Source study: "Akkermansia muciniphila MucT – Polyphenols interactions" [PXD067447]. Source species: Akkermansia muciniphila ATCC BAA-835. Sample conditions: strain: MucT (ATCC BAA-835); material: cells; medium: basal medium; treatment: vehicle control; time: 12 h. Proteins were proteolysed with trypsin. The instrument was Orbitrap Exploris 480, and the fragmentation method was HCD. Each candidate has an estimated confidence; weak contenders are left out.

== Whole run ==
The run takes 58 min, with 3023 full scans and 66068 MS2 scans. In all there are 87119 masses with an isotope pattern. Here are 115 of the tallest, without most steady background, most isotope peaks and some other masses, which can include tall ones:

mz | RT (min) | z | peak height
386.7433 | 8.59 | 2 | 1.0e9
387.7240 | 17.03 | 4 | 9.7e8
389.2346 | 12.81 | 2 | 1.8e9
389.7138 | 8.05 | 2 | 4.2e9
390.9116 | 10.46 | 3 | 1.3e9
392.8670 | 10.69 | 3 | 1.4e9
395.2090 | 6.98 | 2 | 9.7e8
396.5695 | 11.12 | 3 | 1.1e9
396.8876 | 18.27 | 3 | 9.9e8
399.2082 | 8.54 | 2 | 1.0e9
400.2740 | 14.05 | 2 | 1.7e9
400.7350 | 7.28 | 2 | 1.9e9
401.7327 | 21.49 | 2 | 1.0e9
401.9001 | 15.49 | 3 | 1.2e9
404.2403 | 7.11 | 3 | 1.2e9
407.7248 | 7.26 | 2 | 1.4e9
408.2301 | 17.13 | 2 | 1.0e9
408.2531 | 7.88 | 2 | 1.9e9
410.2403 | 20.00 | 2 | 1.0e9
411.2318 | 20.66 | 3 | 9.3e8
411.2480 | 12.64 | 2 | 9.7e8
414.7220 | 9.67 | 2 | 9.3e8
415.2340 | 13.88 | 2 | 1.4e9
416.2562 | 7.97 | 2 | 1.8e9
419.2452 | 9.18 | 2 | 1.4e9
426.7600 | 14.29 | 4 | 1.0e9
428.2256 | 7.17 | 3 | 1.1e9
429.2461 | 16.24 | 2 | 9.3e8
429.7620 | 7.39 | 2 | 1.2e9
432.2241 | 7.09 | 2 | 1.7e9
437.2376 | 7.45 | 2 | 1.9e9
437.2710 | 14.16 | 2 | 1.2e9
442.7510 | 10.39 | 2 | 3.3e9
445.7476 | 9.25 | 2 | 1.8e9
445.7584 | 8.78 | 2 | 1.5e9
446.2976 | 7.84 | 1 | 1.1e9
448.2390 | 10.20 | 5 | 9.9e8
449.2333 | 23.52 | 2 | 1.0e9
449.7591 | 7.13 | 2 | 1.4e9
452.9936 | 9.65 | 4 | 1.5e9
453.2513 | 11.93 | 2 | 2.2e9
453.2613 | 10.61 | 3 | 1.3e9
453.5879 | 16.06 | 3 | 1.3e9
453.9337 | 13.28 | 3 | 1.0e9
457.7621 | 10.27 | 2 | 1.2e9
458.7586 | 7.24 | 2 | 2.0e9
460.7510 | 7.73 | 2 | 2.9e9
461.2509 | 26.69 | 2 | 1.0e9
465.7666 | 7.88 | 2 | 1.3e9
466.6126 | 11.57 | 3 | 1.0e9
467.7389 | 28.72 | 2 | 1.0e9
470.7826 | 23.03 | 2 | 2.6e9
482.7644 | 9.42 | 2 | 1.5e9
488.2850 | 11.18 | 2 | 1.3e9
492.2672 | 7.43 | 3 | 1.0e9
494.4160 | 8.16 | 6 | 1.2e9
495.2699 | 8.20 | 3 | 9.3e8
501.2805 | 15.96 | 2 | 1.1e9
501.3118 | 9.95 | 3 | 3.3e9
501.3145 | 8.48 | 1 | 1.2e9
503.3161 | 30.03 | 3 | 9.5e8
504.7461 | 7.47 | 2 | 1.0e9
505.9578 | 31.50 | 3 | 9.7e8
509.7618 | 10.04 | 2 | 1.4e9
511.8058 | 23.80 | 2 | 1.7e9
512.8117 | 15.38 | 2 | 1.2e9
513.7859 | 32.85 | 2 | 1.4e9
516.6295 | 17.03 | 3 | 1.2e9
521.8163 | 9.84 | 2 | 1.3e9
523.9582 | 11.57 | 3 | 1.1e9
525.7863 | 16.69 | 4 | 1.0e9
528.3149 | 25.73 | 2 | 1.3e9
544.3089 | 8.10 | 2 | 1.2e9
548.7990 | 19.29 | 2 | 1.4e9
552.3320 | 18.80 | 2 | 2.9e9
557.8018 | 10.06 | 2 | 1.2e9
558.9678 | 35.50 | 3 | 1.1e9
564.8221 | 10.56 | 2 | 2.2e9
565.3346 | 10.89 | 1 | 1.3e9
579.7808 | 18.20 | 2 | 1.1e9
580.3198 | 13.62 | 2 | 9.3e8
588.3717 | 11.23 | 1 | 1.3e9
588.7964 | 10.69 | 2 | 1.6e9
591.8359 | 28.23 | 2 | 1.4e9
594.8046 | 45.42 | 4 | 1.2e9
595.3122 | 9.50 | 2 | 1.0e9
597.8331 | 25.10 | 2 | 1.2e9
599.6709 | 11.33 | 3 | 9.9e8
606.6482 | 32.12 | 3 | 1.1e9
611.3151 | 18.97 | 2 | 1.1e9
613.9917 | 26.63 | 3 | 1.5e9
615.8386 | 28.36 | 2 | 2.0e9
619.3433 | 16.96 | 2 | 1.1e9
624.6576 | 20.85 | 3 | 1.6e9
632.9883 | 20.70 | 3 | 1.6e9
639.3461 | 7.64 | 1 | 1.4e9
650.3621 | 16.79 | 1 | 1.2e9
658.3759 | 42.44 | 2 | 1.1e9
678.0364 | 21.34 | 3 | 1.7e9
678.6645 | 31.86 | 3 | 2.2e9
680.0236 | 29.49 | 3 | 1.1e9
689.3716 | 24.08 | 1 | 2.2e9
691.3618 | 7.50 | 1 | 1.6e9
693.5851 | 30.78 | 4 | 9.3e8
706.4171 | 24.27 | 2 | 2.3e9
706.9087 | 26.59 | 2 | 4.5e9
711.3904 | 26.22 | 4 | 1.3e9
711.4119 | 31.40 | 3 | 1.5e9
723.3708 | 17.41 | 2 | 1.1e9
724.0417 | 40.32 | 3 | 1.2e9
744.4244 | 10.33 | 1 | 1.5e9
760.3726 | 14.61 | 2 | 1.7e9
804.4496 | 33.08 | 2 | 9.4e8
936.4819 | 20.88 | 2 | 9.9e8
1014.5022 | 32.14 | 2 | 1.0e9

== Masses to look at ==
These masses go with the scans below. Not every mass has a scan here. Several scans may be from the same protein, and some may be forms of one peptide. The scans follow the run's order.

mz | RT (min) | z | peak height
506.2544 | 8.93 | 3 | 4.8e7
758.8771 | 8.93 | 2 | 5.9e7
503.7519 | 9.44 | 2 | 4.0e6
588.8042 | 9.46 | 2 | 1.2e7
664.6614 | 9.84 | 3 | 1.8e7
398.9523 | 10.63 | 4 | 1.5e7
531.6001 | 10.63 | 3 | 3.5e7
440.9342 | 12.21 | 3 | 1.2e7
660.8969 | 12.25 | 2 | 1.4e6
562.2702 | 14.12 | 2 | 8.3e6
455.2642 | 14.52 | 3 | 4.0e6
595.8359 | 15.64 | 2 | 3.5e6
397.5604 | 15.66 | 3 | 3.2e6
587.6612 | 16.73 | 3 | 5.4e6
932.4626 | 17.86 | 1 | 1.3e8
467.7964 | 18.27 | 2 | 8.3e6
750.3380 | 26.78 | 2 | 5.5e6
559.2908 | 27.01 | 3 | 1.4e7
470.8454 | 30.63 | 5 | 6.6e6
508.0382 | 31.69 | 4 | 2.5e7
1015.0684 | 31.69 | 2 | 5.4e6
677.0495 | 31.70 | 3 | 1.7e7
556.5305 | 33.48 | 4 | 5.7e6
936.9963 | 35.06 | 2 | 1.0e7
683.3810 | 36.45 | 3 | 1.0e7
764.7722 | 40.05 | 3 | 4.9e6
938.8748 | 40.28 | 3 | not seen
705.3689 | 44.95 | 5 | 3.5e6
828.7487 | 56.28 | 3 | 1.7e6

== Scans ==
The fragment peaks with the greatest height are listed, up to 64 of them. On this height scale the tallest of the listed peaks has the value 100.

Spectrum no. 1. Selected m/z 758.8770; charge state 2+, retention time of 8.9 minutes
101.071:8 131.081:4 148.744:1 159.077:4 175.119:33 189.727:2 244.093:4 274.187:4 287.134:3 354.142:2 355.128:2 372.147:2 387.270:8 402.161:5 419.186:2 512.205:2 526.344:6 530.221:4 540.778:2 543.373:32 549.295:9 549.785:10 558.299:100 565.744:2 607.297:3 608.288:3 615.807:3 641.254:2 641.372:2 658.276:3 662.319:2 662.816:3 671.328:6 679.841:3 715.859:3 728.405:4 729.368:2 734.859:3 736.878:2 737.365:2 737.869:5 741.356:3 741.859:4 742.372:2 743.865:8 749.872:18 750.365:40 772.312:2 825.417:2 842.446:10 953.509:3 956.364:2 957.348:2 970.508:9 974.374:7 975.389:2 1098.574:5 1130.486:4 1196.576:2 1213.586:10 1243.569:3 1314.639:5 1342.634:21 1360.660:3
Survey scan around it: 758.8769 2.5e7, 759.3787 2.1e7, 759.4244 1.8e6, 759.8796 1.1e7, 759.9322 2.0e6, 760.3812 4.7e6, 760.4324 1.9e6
Interpreted peaks: 101.07 imm. Q, 131.08 a2+, 159.08 b2+, 175.12 y1+, 244.09 internal-QD, 274.19 y2+, 287.13 b3+, 387.27 y3+, 402.16 b4+, 512.21 b5-H2O+, 526.34 y4-NH3+, 530.22 b5+, 543.37 y4+, 549.30 y9-H2O++, 549.79 y9-NH3++, 558.30 y9++, 565.74 b10++, 607.30 y10-NH3++, 615.81 y10++, 641.25 b6-NH3+, 641.37 y5-NH3+, 658.28 b6+, 662.82 b12-H2O++, 671.33 y11-NH3++, 679.84 y11++, 728.41 y6-NH3+, 749.87 precursor-H2O++, 750.37 precursor-NH3++, 772.31 b7+, 842.45 y7-NH3+, 956.36 b9-H2O+, 957.35 b9-NH3+, 970.51 y8-NH3+, 974.37 b9+, 1098.57 y9-NH3+, 1130.49 b10+, 1213.59 y10-NH3+, 1243.57 b11+, 1314.64 a12+, 1342.63 b12+
What it could be:
1. SAQDQQNSDRIVR (confidence 0.99)

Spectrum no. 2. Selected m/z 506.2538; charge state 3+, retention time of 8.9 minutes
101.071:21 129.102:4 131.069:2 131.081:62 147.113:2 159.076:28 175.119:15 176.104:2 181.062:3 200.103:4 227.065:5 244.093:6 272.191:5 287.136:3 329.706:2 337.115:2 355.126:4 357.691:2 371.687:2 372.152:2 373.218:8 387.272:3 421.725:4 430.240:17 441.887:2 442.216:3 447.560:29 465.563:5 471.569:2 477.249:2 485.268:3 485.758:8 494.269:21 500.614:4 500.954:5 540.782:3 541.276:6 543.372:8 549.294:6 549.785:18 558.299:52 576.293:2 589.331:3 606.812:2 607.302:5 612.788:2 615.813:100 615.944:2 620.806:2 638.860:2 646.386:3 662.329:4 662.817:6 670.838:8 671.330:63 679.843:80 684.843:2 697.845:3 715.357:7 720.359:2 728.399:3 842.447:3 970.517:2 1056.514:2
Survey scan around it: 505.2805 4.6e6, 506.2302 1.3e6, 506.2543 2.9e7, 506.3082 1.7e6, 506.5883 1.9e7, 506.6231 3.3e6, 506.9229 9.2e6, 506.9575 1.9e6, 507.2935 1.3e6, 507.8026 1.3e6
The same neutral mass as scan 1, in a different charge state and at about the same time. Shared peaks include that scan's b2+, b3+, y1+, y3+, y4+, y9++, y10++ and y11++.
Interpreted peaks: 101.07 imm. Q, 131.08 a2+, 159.08 b2+, 175.12 y1+, 200.10 internal-AQ, 244.09 internal-QD, 272.19 y4++, 287.14 b3+, 329.71 y5++, 372.15 internal-QDQ, 373.22 y6++, 387.27 y3+, 421.73 y7-NH3++, 430.24 y7++, 485.27 y8-H2O++, 485.76 y8-NH3++, 494.27 y8++, 543.37 y4+, 549.29 y9-H2O++, 549.79 y9-NH3++, 558.30 y9++, 606.81 y10-H2O++, 607.30 y10-NH3++, 615.81 y10++, 662.82 b12-H2O++, 670.84 y11-H2O++, 671.33 y11-NH3++, 679.84 y11++, 715.36 y12++, 728.40 y6-NH3+, 842.45 y7-NH3+
What it could be:
1. SAQDQQNSDRIVR (confidence 0.99)

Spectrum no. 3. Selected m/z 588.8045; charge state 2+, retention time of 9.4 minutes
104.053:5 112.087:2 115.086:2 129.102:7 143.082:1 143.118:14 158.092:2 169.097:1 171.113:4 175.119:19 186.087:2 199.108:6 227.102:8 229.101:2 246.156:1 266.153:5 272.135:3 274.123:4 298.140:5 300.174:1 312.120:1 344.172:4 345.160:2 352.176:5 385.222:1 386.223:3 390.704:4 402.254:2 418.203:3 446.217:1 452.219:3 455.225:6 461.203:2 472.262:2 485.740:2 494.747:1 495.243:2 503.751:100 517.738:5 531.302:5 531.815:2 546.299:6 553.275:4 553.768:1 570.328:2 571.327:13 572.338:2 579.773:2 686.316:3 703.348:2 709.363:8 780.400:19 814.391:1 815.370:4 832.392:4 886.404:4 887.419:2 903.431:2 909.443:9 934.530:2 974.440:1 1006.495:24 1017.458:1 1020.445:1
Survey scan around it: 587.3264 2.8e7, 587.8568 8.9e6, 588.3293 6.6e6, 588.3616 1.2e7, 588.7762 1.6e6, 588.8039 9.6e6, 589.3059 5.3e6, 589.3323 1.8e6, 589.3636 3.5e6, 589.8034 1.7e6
Interpreted peaks: 112.09 imm. R-NH3, 143.12 a2+, 158.09 y1-NH3+, 171.11 b2+, 175.12 y1+, 199.11 internal-PE-CO, 227.10 internal-PE, 272.14 y2-H2O+, 298.14 internal-PEA, 390.70 y6++, 418.20 y3+, 446.22 y7-H2O++, 455.23 y7++, 461.20 internal-PEAY, 494.75 y8-H2O++, 495.24 y8-NH3++, 503.75 y8++, 546.30 y4+, 709.36 y5+, 780.40 y6+, 909.44 y7+, 1006.50 y8+
What it could be:
1. AVPEAYKQDR (confidence 0.99)

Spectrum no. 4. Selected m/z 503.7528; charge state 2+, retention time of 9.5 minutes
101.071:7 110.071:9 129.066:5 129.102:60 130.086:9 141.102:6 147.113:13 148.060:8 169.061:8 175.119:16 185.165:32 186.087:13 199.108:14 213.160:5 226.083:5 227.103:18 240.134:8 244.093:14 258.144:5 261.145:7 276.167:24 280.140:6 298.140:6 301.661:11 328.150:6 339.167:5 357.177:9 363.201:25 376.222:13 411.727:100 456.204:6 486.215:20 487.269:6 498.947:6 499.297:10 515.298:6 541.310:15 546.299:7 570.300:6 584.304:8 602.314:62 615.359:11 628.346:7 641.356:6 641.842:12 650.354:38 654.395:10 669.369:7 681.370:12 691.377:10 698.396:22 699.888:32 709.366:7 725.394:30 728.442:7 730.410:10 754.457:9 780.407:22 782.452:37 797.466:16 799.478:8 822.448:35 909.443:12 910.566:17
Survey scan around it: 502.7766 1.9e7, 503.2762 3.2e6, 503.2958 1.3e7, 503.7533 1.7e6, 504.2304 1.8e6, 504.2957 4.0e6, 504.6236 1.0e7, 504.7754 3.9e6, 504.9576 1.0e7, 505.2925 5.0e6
Against scan 3, this peptide measures about 170.10 Da lighter. The two peak together, so the shorter may have broken off the longer in the ion source. Recurring here: that scan's y1+, y4+, y5+, y6+ and y7+.
Interpreted peaks: 101.07 imm. Q, 175.12 y1+, 199.11 a2+, 227.10 b2+, 298.14 b3+, 546.30 y4+, 709.37 y5+, 780.41 y6+, 909.44 y7+
What it could be:
1. PEAYKQDR (confidence 0.80)
2. something unlisted (confidence 0.20)

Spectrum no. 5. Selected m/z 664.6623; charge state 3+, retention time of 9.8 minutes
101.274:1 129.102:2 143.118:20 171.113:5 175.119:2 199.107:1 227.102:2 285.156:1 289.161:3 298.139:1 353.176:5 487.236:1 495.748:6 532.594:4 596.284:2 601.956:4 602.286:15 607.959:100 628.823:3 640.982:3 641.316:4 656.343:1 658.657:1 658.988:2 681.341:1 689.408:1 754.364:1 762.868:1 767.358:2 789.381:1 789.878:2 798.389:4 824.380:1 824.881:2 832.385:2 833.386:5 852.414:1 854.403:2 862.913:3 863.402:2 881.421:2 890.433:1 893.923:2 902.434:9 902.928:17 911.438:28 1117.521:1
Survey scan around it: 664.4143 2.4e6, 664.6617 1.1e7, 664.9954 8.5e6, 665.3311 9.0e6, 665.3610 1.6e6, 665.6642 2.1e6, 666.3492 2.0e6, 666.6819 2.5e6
Relative to scan 3, the neutral mass is about 815.37 Da heavier. Recurring here: that scan's b2+ and y1+. Shifted by that mass, divided by the ion's charge: that scan's y6++ to 798.39 (y12++ here), y7++ to 862.91 (y13++ here), y8++ to 911.44 (y14++ here).
Interpreted peaks: 143.12 a2+, 171.11 b2+, 175.12 y1+, 199.11 internal-PE-CO, 227.10 internal-PE, 289.16 y2+, 298.14 internal-PEA, 353.18 y5++, 487.24 y7-NH3++, 495.75 y7++, 607.96 y14+++, 640.98 y15+++, 641.32 y15+++ iso1, 658.66 precursor-H2O+++, 658.99 precursor-NH3+++, 681.34 y10++, 754.36 y11-NH3++, 762.87 y11++, 789.38 y12-H2O++, 789.88 y12-NH3++, 798.39 y12++, 852.41 b14++, 854.40 y13-NH3++, 862.91 y13++, 902.43 y14-H2O++, 902.93 y14-NH3++, 911.44 y14++
What it could be:
1. AVPEAYKQDREMRENR (confidence 0.99)

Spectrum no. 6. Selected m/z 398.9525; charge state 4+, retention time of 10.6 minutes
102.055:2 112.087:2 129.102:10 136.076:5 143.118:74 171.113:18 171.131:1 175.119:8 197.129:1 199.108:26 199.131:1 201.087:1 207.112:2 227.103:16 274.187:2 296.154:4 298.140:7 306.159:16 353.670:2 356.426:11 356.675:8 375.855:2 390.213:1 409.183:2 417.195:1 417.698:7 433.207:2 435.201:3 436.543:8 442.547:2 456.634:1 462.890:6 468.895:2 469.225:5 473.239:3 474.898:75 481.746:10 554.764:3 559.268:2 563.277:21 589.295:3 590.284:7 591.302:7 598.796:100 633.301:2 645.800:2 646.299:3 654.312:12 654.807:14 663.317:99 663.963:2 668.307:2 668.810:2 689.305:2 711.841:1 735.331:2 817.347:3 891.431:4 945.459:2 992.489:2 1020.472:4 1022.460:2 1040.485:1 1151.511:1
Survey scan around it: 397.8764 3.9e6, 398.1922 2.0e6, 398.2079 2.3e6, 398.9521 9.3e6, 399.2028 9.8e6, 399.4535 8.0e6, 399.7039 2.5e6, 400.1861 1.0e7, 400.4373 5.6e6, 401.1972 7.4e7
Compared with scan 5, the neutral mass is about 399.18 Da lighter. The peaks in common include scan 5's b2+ and y1+. Moved by the same mass, divided by the ion's charge: that scan's y7++ to 296.15 (y4++ here), y10++ to 481.75 (y7++ here), y11++ to 563.28 (y8++ here), y12++ to 598.80 (y9++ here), y13++ to 663.32 (y10++ here).
Interpreted peaks: 102.06 imm. E, 112.09 imm. R-NH3, 136.08 imm. Y, 143.12 a2+, 171.11 b2+, 175.12 y1+, 197.13 internal-VP, 199.11 internal-PE-CO, 201.09 internal-EA, 227.10 internal-PE, 296.15 y4++, 298.14 internal-PEA, 306.16 y2+, 353.67 y5++, 356.43 y11++++, 356.68 y11++++ iso1, 375.86 y8+++, 409.18 y6-NH3++, 417.20 y3-H2O+, 417.70 y6++, 435.20 y3+, 442.55 y10+++, 474.90 y11+++, 481.75 y7++, 554.76 y8-NH3++, 563.28 y8++, 589.30 internal-PEAYK, 590.28 y9-NH3++, 591.30 y4+, 598.80 y9++, 654.31 y10-H2O++, 654.81 y10-NH3++, 663.32 y10++, 689.31 y5-NH3+, 711.84 y11++, 945.46 y7-NH3+
What it could be:
1. AVPEAYKQDREMR (confidence 0.99)

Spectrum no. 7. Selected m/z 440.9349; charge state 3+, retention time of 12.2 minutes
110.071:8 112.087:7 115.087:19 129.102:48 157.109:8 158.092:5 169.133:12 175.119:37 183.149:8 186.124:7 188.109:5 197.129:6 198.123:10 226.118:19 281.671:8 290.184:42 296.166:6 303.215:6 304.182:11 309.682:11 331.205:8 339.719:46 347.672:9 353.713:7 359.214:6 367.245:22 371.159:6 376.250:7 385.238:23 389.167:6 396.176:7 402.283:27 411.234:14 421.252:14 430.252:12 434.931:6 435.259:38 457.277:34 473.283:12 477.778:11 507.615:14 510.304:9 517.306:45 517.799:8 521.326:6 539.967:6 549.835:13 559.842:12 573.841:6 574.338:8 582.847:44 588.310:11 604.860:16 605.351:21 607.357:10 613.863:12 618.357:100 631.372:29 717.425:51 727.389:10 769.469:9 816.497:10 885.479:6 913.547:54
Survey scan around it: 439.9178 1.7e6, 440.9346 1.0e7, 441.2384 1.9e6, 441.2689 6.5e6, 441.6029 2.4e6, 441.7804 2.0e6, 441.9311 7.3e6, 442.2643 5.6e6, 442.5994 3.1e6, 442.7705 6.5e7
Interpreted peaks: 112.09 imm. R-NH3, 157.11 y1-H2O+, 158.09 y1-NH3+, 175.12 y1+, 367.25 b3+, 434.93 precursor-H2O+++, 435.26 precursor-NH3+++, 473.28 y4+, 477.78 y8++, 573.84 b10++, 574.34 y10-NH3++, 582.85 y10++, 588.31 y5+, 727.39 y6-NH3+
What it could be:
1. RPIPIRDGQIR (confidence 0.99)

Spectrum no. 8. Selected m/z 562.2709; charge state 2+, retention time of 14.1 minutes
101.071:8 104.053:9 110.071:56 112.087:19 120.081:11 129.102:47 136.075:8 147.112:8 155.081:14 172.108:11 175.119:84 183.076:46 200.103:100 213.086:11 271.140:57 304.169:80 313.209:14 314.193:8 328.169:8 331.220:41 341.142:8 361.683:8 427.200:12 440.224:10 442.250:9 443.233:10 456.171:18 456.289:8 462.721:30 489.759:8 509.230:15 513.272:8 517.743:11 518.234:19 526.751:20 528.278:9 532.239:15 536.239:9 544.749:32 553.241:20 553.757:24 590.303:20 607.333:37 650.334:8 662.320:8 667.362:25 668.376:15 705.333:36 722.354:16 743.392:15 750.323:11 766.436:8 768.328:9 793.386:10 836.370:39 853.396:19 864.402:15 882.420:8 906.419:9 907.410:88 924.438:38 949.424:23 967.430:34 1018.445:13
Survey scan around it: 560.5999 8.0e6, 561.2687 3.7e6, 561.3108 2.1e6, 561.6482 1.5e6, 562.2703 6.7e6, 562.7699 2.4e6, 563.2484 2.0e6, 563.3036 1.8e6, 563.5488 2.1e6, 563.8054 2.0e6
Interpreted peaks: 101.07 imm. Q, 104.05 imm. M, 112.09 imm. R-NH3, 120.08 imm. F, 172.11 a2+, 175.12 y1+, 183.08 b2-NH3+, 200.10 b2+, 271.14 b3+, 304.17 y4++, 313.21 y2-H2O+, 314.19 y2-NH3+, 331.22 y2+, 361.68 y5++, 427.20 y6++, 442.25 y3-H2O+, 443.23 y3-NH3+, 462.72 y7++, 517.74 y8-H2O++, 518.23 y8-NH3++, 526.75 y8++, 553.76 precursor-NH3++, 590.30 y4-NH3+, 607.33 y4+, 705.33 y5-NH3+, 722.35 y5+, 836.37 y6-NH3+, 853.40 y6+, 906.42 y7-H2O+, 907.41 y7-NH3+, 924.44 y7+, 949.42 b8+
What it could be:
1. AQAMDFERR (confidence 0.99)

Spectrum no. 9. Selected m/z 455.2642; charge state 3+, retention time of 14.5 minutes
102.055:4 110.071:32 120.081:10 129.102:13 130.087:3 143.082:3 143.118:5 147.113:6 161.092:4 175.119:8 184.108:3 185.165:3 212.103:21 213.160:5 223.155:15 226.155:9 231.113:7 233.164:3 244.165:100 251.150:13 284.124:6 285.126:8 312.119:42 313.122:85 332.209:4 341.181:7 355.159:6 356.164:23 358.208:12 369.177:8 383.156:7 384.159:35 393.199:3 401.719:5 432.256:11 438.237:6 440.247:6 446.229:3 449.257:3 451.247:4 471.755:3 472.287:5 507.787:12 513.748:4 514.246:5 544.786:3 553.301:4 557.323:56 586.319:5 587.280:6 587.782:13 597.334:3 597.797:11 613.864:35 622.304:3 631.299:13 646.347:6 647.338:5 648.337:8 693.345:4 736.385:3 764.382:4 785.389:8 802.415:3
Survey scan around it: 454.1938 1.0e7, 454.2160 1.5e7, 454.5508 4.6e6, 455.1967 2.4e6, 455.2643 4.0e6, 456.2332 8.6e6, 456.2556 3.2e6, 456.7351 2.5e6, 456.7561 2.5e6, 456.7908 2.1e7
Interpreted peaks: 102.06 imm. E, 110.07 imm. H, 175.12 y1+, 223.16 a2+, 251.15 b2+, 332.21 b3-H2O+, 393.20 y7-NH3++, 449.26 precursor-H2O+++, 451.25 y8++, 507.79 y9++, 557.32 y10++, 613.86 y11++, 785.39 y7-NH3+, 802.42 y7+
What it could be:
1. HLVLVPTRESGR (confidence 0.99)

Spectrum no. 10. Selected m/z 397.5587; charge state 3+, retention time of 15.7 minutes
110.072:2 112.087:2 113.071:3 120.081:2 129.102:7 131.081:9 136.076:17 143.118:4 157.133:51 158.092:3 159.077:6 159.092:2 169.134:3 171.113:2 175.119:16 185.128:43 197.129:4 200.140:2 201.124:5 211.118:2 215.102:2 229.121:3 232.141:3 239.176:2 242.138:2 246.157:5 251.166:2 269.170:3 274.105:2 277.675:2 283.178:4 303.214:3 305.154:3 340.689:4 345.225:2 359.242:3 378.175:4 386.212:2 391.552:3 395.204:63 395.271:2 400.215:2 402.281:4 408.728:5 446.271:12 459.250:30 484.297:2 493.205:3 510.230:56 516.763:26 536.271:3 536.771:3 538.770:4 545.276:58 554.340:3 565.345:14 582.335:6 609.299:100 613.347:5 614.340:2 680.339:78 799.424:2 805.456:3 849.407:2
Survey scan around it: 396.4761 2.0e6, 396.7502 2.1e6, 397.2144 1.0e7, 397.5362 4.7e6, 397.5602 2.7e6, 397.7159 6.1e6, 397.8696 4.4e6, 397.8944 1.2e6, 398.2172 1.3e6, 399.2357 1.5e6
Interpreted peaks: 112.09 imm. R-NH3, 131.08 a2+, 136.08 imm. Y, 158.09 y1-NH3+, 159.08 b2+, 175.12 y1+, 242.14 b5++, 246.16 y2+, 359.24 y3+, 386.21 b4+, 391.55 precursor-H2O+++, 446.27 y4+, 554.34 a6+, 582.34 b6+, 805.46 y7+
What it could be:
1. GTARPVYSLAR (confidence 0.90)

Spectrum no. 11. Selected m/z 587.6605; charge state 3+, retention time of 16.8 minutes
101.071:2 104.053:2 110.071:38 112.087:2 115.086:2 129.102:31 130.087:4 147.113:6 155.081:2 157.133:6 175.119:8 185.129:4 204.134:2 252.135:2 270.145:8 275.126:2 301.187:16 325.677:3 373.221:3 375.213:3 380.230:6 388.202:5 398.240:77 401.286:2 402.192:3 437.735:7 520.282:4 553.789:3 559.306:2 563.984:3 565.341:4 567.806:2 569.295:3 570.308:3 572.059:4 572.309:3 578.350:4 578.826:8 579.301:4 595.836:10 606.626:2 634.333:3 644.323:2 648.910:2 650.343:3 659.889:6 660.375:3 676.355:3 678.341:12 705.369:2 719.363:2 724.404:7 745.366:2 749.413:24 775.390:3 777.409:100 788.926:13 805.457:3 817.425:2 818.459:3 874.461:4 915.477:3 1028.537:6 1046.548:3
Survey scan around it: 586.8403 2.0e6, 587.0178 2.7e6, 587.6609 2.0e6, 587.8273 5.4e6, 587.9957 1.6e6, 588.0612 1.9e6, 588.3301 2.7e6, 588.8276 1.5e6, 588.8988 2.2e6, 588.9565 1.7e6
Interpreted peaks: 112.09 imm. R-NH3, 157.13 a2+, 175.12 y1+, 185.13 b2+, 563.98 y15+++, 595.84 y11++, 659.89 y12++, 724.40 y13++, 749.41 b14-H2O++, 788.93 y14++, 805.46 y7+
What it could be:
1. ALEEKGTARPVYSLAR (confidence 0.90)

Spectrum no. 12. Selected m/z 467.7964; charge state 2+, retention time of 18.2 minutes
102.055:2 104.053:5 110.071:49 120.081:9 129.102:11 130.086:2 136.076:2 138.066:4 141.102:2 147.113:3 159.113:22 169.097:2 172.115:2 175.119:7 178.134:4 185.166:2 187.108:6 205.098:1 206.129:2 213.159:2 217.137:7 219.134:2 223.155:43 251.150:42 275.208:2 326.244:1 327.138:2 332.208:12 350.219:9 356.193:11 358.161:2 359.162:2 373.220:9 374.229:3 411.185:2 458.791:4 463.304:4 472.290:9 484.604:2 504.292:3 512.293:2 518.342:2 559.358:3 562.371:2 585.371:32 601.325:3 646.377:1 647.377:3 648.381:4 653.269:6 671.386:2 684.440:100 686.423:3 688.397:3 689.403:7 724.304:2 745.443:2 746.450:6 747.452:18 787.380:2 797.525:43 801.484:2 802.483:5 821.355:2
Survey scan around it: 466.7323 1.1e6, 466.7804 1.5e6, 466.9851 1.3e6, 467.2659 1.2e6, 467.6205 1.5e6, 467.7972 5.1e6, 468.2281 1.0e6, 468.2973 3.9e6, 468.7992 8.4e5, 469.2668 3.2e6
Relative to scan 9, the neutral mass is about 429.19 Da lighter. The peaks in common include that scan's b2+ and y1+. Moved by the same mass: scan 9's y7+ to 373.22 (y3+ here).
Interpreted peaks: 110.07 imm. H, 175.12 y1+, 185.17 internal-LV-CO, 213.16 internal-LV, 223.16 a2+, 251.15 b2+, 326.24 internal-LVL, 332.21 b3-H2O+, 350.22 b3+, 356.19 y3-NH3+, 373.22 y3+, 458.79 precursor-H2O++, 463.30 b4+, 472.29 y4+, 562.37 b5+, 585.37 y5+, 684.44 y6+, 797.53 y7+
What it could be:
1. HLVLVPTR (confidence 0.99)

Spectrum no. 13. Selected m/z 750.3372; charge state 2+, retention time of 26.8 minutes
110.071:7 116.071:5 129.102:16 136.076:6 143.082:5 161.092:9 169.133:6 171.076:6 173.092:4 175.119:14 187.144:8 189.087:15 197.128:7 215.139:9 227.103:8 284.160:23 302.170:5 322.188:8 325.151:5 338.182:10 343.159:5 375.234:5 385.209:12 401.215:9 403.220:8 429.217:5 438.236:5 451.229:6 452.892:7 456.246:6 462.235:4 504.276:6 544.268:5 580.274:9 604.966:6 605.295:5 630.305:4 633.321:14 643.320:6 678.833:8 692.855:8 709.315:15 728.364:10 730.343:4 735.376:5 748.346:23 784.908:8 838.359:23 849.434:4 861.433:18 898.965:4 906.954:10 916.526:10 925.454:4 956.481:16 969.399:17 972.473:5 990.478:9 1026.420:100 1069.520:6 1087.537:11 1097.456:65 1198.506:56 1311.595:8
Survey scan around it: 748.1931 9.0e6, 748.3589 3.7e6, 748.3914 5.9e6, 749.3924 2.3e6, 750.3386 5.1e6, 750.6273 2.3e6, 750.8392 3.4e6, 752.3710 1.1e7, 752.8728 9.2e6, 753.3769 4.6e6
Interpreted peaks: 161.09 a2+, 171.08 b2-H2O+, 173.09 internal-TA, 175.12 y1+, 187.14 internal-TL-CO, 189.09 b2+, 197.13 internal-TL-H2O, 215.14 internal-TL, 284.16 b3-H2O+, 302.17 b3+, 322.19 y2+, 385.21 b4-H2O+, 403.22 b4+, 451.23 y3+, 456.25 b5-H2O+, 580.27 y4+, 709.32 y5+, 838.36 y6+, 969.40 y7+, 1026.42 y8+, 1097.46 y9+, 1198.51 y10+, 1311.60 y11+
What it could be:
1. STLTAGMEEEEFR (confidence 0.99)

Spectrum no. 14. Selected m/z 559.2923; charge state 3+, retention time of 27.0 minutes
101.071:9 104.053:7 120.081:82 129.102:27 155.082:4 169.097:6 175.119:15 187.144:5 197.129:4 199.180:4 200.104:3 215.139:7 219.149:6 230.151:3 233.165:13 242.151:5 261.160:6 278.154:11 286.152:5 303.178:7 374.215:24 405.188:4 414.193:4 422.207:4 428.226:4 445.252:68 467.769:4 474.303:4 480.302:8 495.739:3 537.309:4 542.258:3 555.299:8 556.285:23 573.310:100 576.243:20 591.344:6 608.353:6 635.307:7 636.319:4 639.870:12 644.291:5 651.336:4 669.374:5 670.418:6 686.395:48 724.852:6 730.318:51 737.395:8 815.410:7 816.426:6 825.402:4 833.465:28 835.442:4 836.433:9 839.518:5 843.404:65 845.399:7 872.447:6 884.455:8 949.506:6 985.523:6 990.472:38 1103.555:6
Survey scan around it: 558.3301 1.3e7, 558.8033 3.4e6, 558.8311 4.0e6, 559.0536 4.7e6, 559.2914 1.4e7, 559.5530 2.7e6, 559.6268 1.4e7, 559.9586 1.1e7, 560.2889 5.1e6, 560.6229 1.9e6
Interpreted peaks: no assignments
What it could be: no peptide assigned

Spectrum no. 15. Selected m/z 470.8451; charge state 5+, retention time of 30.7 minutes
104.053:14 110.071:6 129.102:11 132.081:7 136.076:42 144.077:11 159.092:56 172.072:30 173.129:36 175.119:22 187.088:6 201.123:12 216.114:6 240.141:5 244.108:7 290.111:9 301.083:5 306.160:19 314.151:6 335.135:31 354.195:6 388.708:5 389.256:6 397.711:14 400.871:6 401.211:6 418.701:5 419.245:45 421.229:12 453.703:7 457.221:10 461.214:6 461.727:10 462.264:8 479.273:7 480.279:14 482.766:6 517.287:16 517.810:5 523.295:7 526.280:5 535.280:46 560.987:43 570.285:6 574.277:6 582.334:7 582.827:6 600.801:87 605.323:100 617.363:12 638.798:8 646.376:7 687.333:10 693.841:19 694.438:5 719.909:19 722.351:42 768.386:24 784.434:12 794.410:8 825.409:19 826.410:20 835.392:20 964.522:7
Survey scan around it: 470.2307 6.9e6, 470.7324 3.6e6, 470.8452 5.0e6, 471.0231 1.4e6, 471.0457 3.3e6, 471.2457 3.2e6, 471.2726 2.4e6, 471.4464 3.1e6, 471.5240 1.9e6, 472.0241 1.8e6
Interpreted peaks: 104.05 imm. M, 110.07 imm. H, 159.09 imm. W, 175.12 y1+, 240.14 b5++, 354.20 b7++, 388.71 b8-H2O++, 397.71 b8++, 400.87 y9+++, 401.21 y3+, 421.23 y6++, 479.27 b5+, 482.77 b10++, 526.28 y8-H2O++, 535.28 y8++, 600.80 y9++, 693.84 y10++, 722.35 y11++, 794.41 b8+, 964.52 b10+
What it could be:
1. KAHAALDSLGWMEVHFRPER (confidence 0.99)
Probably co-isolated: NGYWLMR, charge 2, m/z 470.23; its peaks: 172.07 b2+, 306.16 y2+, 335.14 b3+, 419.25 y3+, 605.32 y4+, 768.39 y5+, 825.41 y6+

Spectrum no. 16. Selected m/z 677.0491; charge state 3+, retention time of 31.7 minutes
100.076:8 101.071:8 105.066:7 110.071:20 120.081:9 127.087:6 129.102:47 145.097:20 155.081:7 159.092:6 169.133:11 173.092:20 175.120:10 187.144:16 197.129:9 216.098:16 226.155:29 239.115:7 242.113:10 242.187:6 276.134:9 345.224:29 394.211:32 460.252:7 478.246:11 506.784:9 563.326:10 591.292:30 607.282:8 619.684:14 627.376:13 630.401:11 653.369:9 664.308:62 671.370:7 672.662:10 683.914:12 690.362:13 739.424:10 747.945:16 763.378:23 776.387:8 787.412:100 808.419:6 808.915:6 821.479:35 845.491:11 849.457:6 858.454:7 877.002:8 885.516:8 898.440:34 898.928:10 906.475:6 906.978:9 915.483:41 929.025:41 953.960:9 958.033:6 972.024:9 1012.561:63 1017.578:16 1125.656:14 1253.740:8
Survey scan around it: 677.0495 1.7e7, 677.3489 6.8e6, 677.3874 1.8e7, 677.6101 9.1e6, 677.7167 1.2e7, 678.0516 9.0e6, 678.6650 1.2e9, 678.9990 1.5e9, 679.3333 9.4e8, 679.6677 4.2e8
Interpreted peaks: 101.07 imm. Q, 120.08 imm. F, 145.10 a2+, 155.08 b2-H2O+, 169.13 internal-PV-CO, 173.09 b2+, 175.12 y1+, 197.13 internal-PV, 216.10 internal-SQ, 226.16 internal-PK, 242.11 b3-H2O+, 242.19 internal-IK, 276.13 internal-QF, 345.22 y3+, 394.21 y7++, 460.25 y4+, 506.78 y9++, 563.33 y10++, 591.29 y5+, 619.68 y16+++, 627.38 y11++, 653.37 y17+++, 671.37 precursor-NH3+++, 683.91 y12++, 690.36 y6+, 747.95 y13++, 776.39 b7+, 787.41 y7+, 821.48 y14++, 877.00 y15-NH3++, 885.52 y15++, 929.03 y16++, 1012.56 y9+, 1017.58 b9+, 1253.74 y11+
What it could be:
1. ATSQFQIKLPKPVMDIGR (confidence 0.99)

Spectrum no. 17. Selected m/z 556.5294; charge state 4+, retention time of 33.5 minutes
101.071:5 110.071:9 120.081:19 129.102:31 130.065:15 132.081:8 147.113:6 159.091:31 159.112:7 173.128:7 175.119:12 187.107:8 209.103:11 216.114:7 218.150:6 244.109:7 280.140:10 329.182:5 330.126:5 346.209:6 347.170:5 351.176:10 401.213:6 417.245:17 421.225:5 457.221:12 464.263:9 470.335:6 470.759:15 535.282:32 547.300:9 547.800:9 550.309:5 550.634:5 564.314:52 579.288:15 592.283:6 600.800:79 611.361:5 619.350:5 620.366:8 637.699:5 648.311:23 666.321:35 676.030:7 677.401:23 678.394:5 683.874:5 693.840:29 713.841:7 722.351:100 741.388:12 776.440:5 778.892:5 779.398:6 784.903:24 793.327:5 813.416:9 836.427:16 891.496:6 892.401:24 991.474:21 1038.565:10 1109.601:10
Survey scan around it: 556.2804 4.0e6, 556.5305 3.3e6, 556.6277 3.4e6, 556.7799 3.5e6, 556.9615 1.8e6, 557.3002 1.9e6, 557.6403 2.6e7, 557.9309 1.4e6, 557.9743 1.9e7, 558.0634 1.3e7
Interpreted peaks: 110.07 imm. H, 120.08 imm. F, 159.09 imm. W, 175.12 y1+, 209.10 b2+, 216.11 internal-GW-CO, 244.11 internal-GW, 280.14 b3+, 351.18 b4+, 401.21 y3+, 421.23 y6++, 464.26 b5+, 470.76 y7++, 535.28 y8++, 579.29 b6+, 592.28 y9-NH3++, 600.80 y9++, 648.31 b7-H2O+, 666.32 b7+, 693.84 y10++, 713.84 y11-NH3++, 722.35 y11++, 778.89 y12++, 779.40 b8+, 836.43 b9+
What it could be:
1. AHAALDSLGWMEVHFRPER picked at isotope +1 (confidence 0.99)

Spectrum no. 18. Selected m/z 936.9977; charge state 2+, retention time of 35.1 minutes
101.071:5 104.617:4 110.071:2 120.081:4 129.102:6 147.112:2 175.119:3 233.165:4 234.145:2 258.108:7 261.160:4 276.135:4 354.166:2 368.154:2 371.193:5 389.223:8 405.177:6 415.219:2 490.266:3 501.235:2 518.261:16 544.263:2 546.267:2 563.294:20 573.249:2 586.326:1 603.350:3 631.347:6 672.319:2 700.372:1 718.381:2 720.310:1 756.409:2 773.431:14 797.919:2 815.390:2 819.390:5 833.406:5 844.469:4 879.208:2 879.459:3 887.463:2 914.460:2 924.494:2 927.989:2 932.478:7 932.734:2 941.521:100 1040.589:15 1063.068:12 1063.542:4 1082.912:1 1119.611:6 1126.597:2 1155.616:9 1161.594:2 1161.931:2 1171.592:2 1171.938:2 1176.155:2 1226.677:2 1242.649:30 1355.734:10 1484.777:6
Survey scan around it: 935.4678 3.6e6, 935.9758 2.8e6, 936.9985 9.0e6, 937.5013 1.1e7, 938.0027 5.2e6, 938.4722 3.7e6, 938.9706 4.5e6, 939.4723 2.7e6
Interpreted peaks: 101.07 imm. Q, 120.08 imm. F, 175.12 y1+, 233.17 a2+, 258.11 internal-QE, 261.16 b2+, 276.14 internal-FQ, 371.19 internal-QEI, 389.22 b3+, 405.18 internal-FQE, 415.22 internal-ISDV, 490.27 a4+, 501.24 b4-NH3+, 518.26 b4+, 546.27 y4-NH3+, 563.29 y4+, 603.35 a5+, 631.35 b5+, 700.37 b6-H2O+, 718.38 b6+, 756.41 y6-NH3+, 773.43 y6+, 797.92 y14-H2O++, 815.39 b7-H2O+, 833.41 b7+, 844.47 y7+, 914.46 b8-H2O+, 924.49 y8-NH3+, 927.99 precursor-H2O++, 932.48 b8+, 941.52 y8+, 1040.59 y9+, 1155.62 y10+, 1242.65 y11+, 1355.73 y12+, 1484.78 y13+
What it could be:
1. LFQEISDVPAPLPYQR (confidence 0.99)

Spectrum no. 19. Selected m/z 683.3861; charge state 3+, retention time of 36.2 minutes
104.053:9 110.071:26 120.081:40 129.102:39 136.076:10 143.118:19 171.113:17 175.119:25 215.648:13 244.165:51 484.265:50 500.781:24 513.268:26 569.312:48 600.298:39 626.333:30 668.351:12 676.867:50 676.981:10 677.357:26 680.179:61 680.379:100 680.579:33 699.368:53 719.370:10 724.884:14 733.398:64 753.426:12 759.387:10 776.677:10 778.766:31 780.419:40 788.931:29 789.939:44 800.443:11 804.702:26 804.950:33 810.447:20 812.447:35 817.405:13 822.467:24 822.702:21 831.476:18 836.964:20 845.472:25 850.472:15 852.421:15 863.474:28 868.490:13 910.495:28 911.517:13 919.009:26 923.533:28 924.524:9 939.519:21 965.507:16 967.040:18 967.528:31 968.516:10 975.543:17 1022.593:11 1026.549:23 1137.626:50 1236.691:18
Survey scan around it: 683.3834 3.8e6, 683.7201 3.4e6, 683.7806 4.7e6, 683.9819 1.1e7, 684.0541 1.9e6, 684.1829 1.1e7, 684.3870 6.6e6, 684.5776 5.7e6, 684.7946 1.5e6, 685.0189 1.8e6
Interpreted peaks: 129.10 y1-H2O+, 143.12 a2+, 171.11 b2+, 244.17 y2+, 513.27 y5+, 569.31 b11++, 600.30 y6+, 668.35 y13-H2O++, 677.36 y13++, 699.37 y7+, 719.37 y14-NH3++, 810.45 b8+, 812.45 y8+, 836.96 b17-NH3++, 845.47 b17++, 911.52 y9+, 923.53 b9+, 939.52 y18++, 1022.59 b10+, 1026.55 y10+, 1137.63 b11+, 1236.69 b12+
What it could be:
1. VAPVRATDLVDVIVSGPDPK (confidence 0.99)

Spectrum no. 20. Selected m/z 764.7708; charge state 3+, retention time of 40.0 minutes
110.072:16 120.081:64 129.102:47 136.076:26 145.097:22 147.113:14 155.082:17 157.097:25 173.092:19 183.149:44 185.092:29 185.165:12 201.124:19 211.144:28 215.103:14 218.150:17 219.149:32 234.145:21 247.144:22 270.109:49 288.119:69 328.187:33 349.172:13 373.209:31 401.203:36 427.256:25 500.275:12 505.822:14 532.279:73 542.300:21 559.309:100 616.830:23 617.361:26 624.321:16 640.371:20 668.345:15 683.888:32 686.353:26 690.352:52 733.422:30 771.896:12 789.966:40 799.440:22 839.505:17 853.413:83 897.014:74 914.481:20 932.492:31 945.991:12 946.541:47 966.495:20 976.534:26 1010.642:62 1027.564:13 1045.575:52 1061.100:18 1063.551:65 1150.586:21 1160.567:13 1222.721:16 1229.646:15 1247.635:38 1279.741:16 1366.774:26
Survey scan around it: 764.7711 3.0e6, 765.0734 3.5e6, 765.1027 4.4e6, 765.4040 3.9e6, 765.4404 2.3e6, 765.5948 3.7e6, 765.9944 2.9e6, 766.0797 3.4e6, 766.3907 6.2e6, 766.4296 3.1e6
Interpreted peaks: 129.10 y1-H2O+, 145.10 a2+, 147.11 y1+, 155.08 b2-H2O+, 173.09 b2+, 201.12 y2-NH3+, 218.15 y2+, 270.11 b3-H2O+, 288.12 b3+, 328.19 internal-DLV, 373.21 a4+, 401.20 b4+, 427.26 internal-LVDV, 500.28 b5+, 505.82 y9++, 640.37 y12++, 683.89 y13++, 733.42 y14++, 789.97 y15++, 839.51 y16++, 897.01 y17++, 946.54 y18++, 1010.64 y9+, 1222.72 y11+, 1279.74 y12+, 1366.77 y13+
What it could be:
1. ATDLVDVIVSGPDPKLVQNIAK (confidence 0.99)
Probably co-isolated: FVLKEPMSLPSPIYMPIDSK, charge 3, m/z 764.74; its peaks: 234.15 y2+, 247.14 b2+, 349.17 y3+, 559.31 y5+, 690.35 y6+, 853.41 y7+, 932.49 b8+, 966.50 y8+, 1045.58 b9+, 1063.55 y9+, 1150.59 y10+, 1247.64 y11+

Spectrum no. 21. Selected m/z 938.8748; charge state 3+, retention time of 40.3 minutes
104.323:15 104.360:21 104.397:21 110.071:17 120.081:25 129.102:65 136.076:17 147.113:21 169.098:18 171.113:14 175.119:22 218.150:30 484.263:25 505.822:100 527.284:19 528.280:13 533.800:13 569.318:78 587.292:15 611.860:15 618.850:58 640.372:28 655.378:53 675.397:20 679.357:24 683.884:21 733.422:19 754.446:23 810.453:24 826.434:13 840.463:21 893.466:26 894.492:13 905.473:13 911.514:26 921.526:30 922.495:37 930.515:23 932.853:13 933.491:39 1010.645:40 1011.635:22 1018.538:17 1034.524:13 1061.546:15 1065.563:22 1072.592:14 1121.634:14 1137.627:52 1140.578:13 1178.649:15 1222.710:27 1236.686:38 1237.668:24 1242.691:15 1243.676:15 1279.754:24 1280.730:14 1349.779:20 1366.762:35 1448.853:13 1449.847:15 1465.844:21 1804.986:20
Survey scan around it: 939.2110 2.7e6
Compared with scan 20, the neutral mass is about 522.31 Da heavier. Shared peaks include scan 20's y9+, y9++, y11+, y12+, y12++, y13+, y13++ and y14++.
Interpreted peaks: 129.10 y1-H2O+, 147.11 y1+, 169.10 internal-AP, 171.11 b2+, 218.15 y2+, 505.82 y9++, 569.32 b11++, 611.86 y11++, 618.85 b12++, 640.37 y12++, 655.38 y6-NH3+, 675.40 b13++, 683.88 y13++, 733.42 y14++, 810.45 b8+, 894.49 b18-NH3++, 932.85 precursor-H2O+++, 1010.65 y9+, 1121.63 b22++, 1137.63 b11+, 1222.71 y11+, 1236.69 b12+, 1242.69 b24++, 1279.75 y12+, 1349.78 b13+, 1366.76 y13+, 1448.85 b14+, 1449.85 b14+ iso1, 1465.84 y14+, 1804.99 b18+
What it could be:
1. VAPVRATDLVDVIVSGPDPKLVQNIAK (confidence 0.99)

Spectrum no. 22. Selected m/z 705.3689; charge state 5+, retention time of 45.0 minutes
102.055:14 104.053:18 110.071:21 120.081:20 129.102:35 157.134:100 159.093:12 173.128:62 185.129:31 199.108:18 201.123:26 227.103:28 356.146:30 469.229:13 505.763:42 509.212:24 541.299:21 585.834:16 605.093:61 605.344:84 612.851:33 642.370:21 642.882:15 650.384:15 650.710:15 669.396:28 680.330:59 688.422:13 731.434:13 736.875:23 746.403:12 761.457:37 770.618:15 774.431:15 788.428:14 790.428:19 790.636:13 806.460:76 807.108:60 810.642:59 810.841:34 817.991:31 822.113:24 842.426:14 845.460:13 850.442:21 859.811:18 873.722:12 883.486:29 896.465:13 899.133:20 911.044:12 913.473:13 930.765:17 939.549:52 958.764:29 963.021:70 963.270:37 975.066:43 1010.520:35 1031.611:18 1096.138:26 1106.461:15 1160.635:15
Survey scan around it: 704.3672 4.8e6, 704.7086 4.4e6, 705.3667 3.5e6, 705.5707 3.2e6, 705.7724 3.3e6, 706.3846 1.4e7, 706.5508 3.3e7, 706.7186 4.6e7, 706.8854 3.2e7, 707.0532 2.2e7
Interpreted peaks: 102.06 imm. E, 104.05 imm. M, 110.07 imm. H, 159.09 imm. W, 356.15 internal-PEE, 469.23 internal-PEEL, 509.21 b9-H2O++, 612.85 y10++, 650.38 y17+++, 669.40 y11++, 761.46 y13++, 806.46 y21+++, 817.99 y14++, 911.04 y15++, 939.55 y16++, 975.07 y17++, 1031.61 y18++, 1096.14 y19++, 1106.46 b10+, 1160.64 y20++
What it could be:
1. MEEKEETASAPEELAGWLLALGKTPHRLYPR (confidence 0.90)

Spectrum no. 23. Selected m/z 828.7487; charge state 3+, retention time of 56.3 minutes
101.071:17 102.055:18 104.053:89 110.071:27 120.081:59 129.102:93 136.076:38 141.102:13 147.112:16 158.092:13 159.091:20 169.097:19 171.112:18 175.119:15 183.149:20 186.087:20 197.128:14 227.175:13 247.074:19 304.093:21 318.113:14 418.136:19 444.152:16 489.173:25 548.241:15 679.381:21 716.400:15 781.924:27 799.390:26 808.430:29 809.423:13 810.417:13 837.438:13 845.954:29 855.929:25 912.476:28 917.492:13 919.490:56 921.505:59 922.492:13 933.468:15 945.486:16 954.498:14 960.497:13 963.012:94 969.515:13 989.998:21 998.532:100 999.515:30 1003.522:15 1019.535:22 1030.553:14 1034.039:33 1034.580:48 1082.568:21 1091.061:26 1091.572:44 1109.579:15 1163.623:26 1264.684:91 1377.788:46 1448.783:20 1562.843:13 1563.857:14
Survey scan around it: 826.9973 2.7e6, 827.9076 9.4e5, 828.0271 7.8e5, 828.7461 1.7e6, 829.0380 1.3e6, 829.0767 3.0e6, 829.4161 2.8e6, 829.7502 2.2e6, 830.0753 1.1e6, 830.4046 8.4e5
Interpreted peaks: 101.07 imm. Q, 102.06 imm. E, 104.05 imm. M, 120.08 imm. F, 129.10 y1-H2O+, 147.11 y1+, 158.09 internal-NA-CO, 186.09 internal-NA, 227.18 internal-IL, 304.09 b3+, 418.14 b4+, 489.17 b5+, 679.38 y5+, 716.40 y12-NH3++, 781.92 y13++, 808.43 y6+, 837.44 y14-NH3++, 845.95 y14++, 919.49 y15++, 921.51 y7+, 954.50 y16-NH3++, 963.01 y16++, 990.00 y17-NH3++, 998.53 y17++, 1034.04 y18++, 1034.58 y8+, 1091.06 y19++, 1091.57 y19++ iso1, 1163.62 y9+, 1264.68 y10+, 1448.78 y12+, 1562.84 y13+, 1563.86 y13+ iso1
What it could be:
1. DGMNAASFQNAITEILEQTFRK (confidence 0.99)

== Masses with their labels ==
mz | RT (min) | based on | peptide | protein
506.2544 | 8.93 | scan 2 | SAQDQQNSDRIVR | Capsular exopolysaccharide family (B2UKW3)
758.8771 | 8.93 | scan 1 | SAQDQQNSDRIVR | Capsular exopolysaccharide family (B2UKW3)
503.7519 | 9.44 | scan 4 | PEAYKQDR (uncertain) | Capsular exopolysaccharide family (B2UKW3), if the peptide is right
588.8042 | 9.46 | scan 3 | AVPEAYKQDR | Capsular exopolysaccharide family (B2UKW3)
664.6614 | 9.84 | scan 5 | AVPEAYKQDREMRENR | Capsular exopolysaccharide family (B2UKW3)
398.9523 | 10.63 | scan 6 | AVPEAYKQDREMR | Capsular exopolysaccharide family (B2UKW3)
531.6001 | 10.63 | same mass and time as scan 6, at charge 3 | AVPEAYKQDREMR | Capsular exopolysaccharide family (B2UKW3)
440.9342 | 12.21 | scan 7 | RPIPIRDGQIR | ATP-dependent nuclease subunit B-like protein (B2ULJ6)
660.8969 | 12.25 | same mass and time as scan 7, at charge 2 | RPIPIRDGQIR | ATP-dependent nuclease subunit B-like protein (B2ULJ6)
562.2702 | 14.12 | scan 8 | AQAMDFERR | Capsular exopolysaccharide family (B2UKW3)
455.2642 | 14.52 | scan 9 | HLVLVPTRESGR | ATP-dependent nuclease subunit B-like protein (B2ULJ6)
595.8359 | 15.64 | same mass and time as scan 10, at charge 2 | GTARPVYSLAR | ATP-dependent nuclease subunit B-like protein (B2ULJ6)
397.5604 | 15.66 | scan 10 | GTARPVYSLAR | ATP-dependent nuclease subunit B-like protein (B2ULJ6)
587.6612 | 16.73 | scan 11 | ALEEKGTARPVYSLAR | ATP-dependent nuclease subunit B-like protein (B2ULJ6)
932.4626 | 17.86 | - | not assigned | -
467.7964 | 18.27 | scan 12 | HLVLVPTR | ATP-dependent nuclease subunit B-like protein (B2ULJ6)
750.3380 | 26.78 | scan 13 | STLTAGMEEEEFR | Capsular exopolysaccharide family (B2UKW3)
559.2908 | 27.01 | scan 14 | not assigned | -
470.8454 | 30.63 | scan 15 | KAHAALDSLGWMEVHFRPER | ATP-dependent nuclease subunit B-like protein (B2ULJ6)
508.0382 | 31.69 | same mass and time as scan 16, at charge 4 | ATSQFQIKLPKPVMDIGR | Capsular exopolysaccharide family (B2UKW3)
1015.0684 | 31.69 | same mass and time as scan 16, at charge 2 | ATSQFQIKLPKPVMDIGR | Capsular exopolysaccharide family (B2UKW3)
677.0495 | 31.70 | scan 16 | ATSQFQIKLPKPVMDIGR | Capsular exopolysaccharide family (B2UKW3)
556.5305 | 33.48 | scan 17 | AHAALDSLGWMEVHFRPER picked at isotope +1 | ATP-dependent nuclease subunit B-like protein (B2ULJ6)
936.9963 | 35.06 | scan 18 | LFQEISDVPAPLPYQR | ATP-dependent nuclease subunit B-like protein (B2ULJ6)
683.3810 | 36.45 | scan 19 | VAPVRATDLVDVIVSGPDPK | Capsular exopolysaccharide family (B2UKW3)
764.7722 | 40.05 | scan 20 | ATDLVDVIVSGPDPKLVQNIAK | Capsular exopolysaccharide family (B2UKW3)
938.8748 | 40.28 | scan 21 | VAPVRATDLVDVIVSGPDPKLVQNIAK | Capsular exopolysaccharide family (B2UKW3)
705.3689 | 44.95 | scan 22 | MEEKEETASAPEELAGWLLALGKTPHRLYPR | ATP-dependent nuclease subunit B-like protein (B2ULJ6)
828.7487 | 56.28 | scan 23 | DGMNAASFQNAITEILEQTFRK | ATP-dependent nuclease subunit B-like protein (B2ULJ6)

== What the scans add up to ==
- Scans 1, 2, 3, 5, 6, 8, 13, 16, 19, 20 and 21: 10 peptides of Capsular exopolysaccharide family (Amuc_1413, B2UKW3). These scans cover residues 2-14, 53-70, 128-170, 218-230 and 234-242 of its 735 residues. Scan 4 may belong here too.
- Scans 7, 9, 10, 11, 12, 15, 17, 18, 22 and 23: 10 peptides of ATP-dependent nuclease subunit B-like protein (Amuc_1562, B2ULJ6). These scans cover residues 30-41, 70-100, 246-256, 330-345, 477-496, 590-605 and 700-721 of its 957 residues.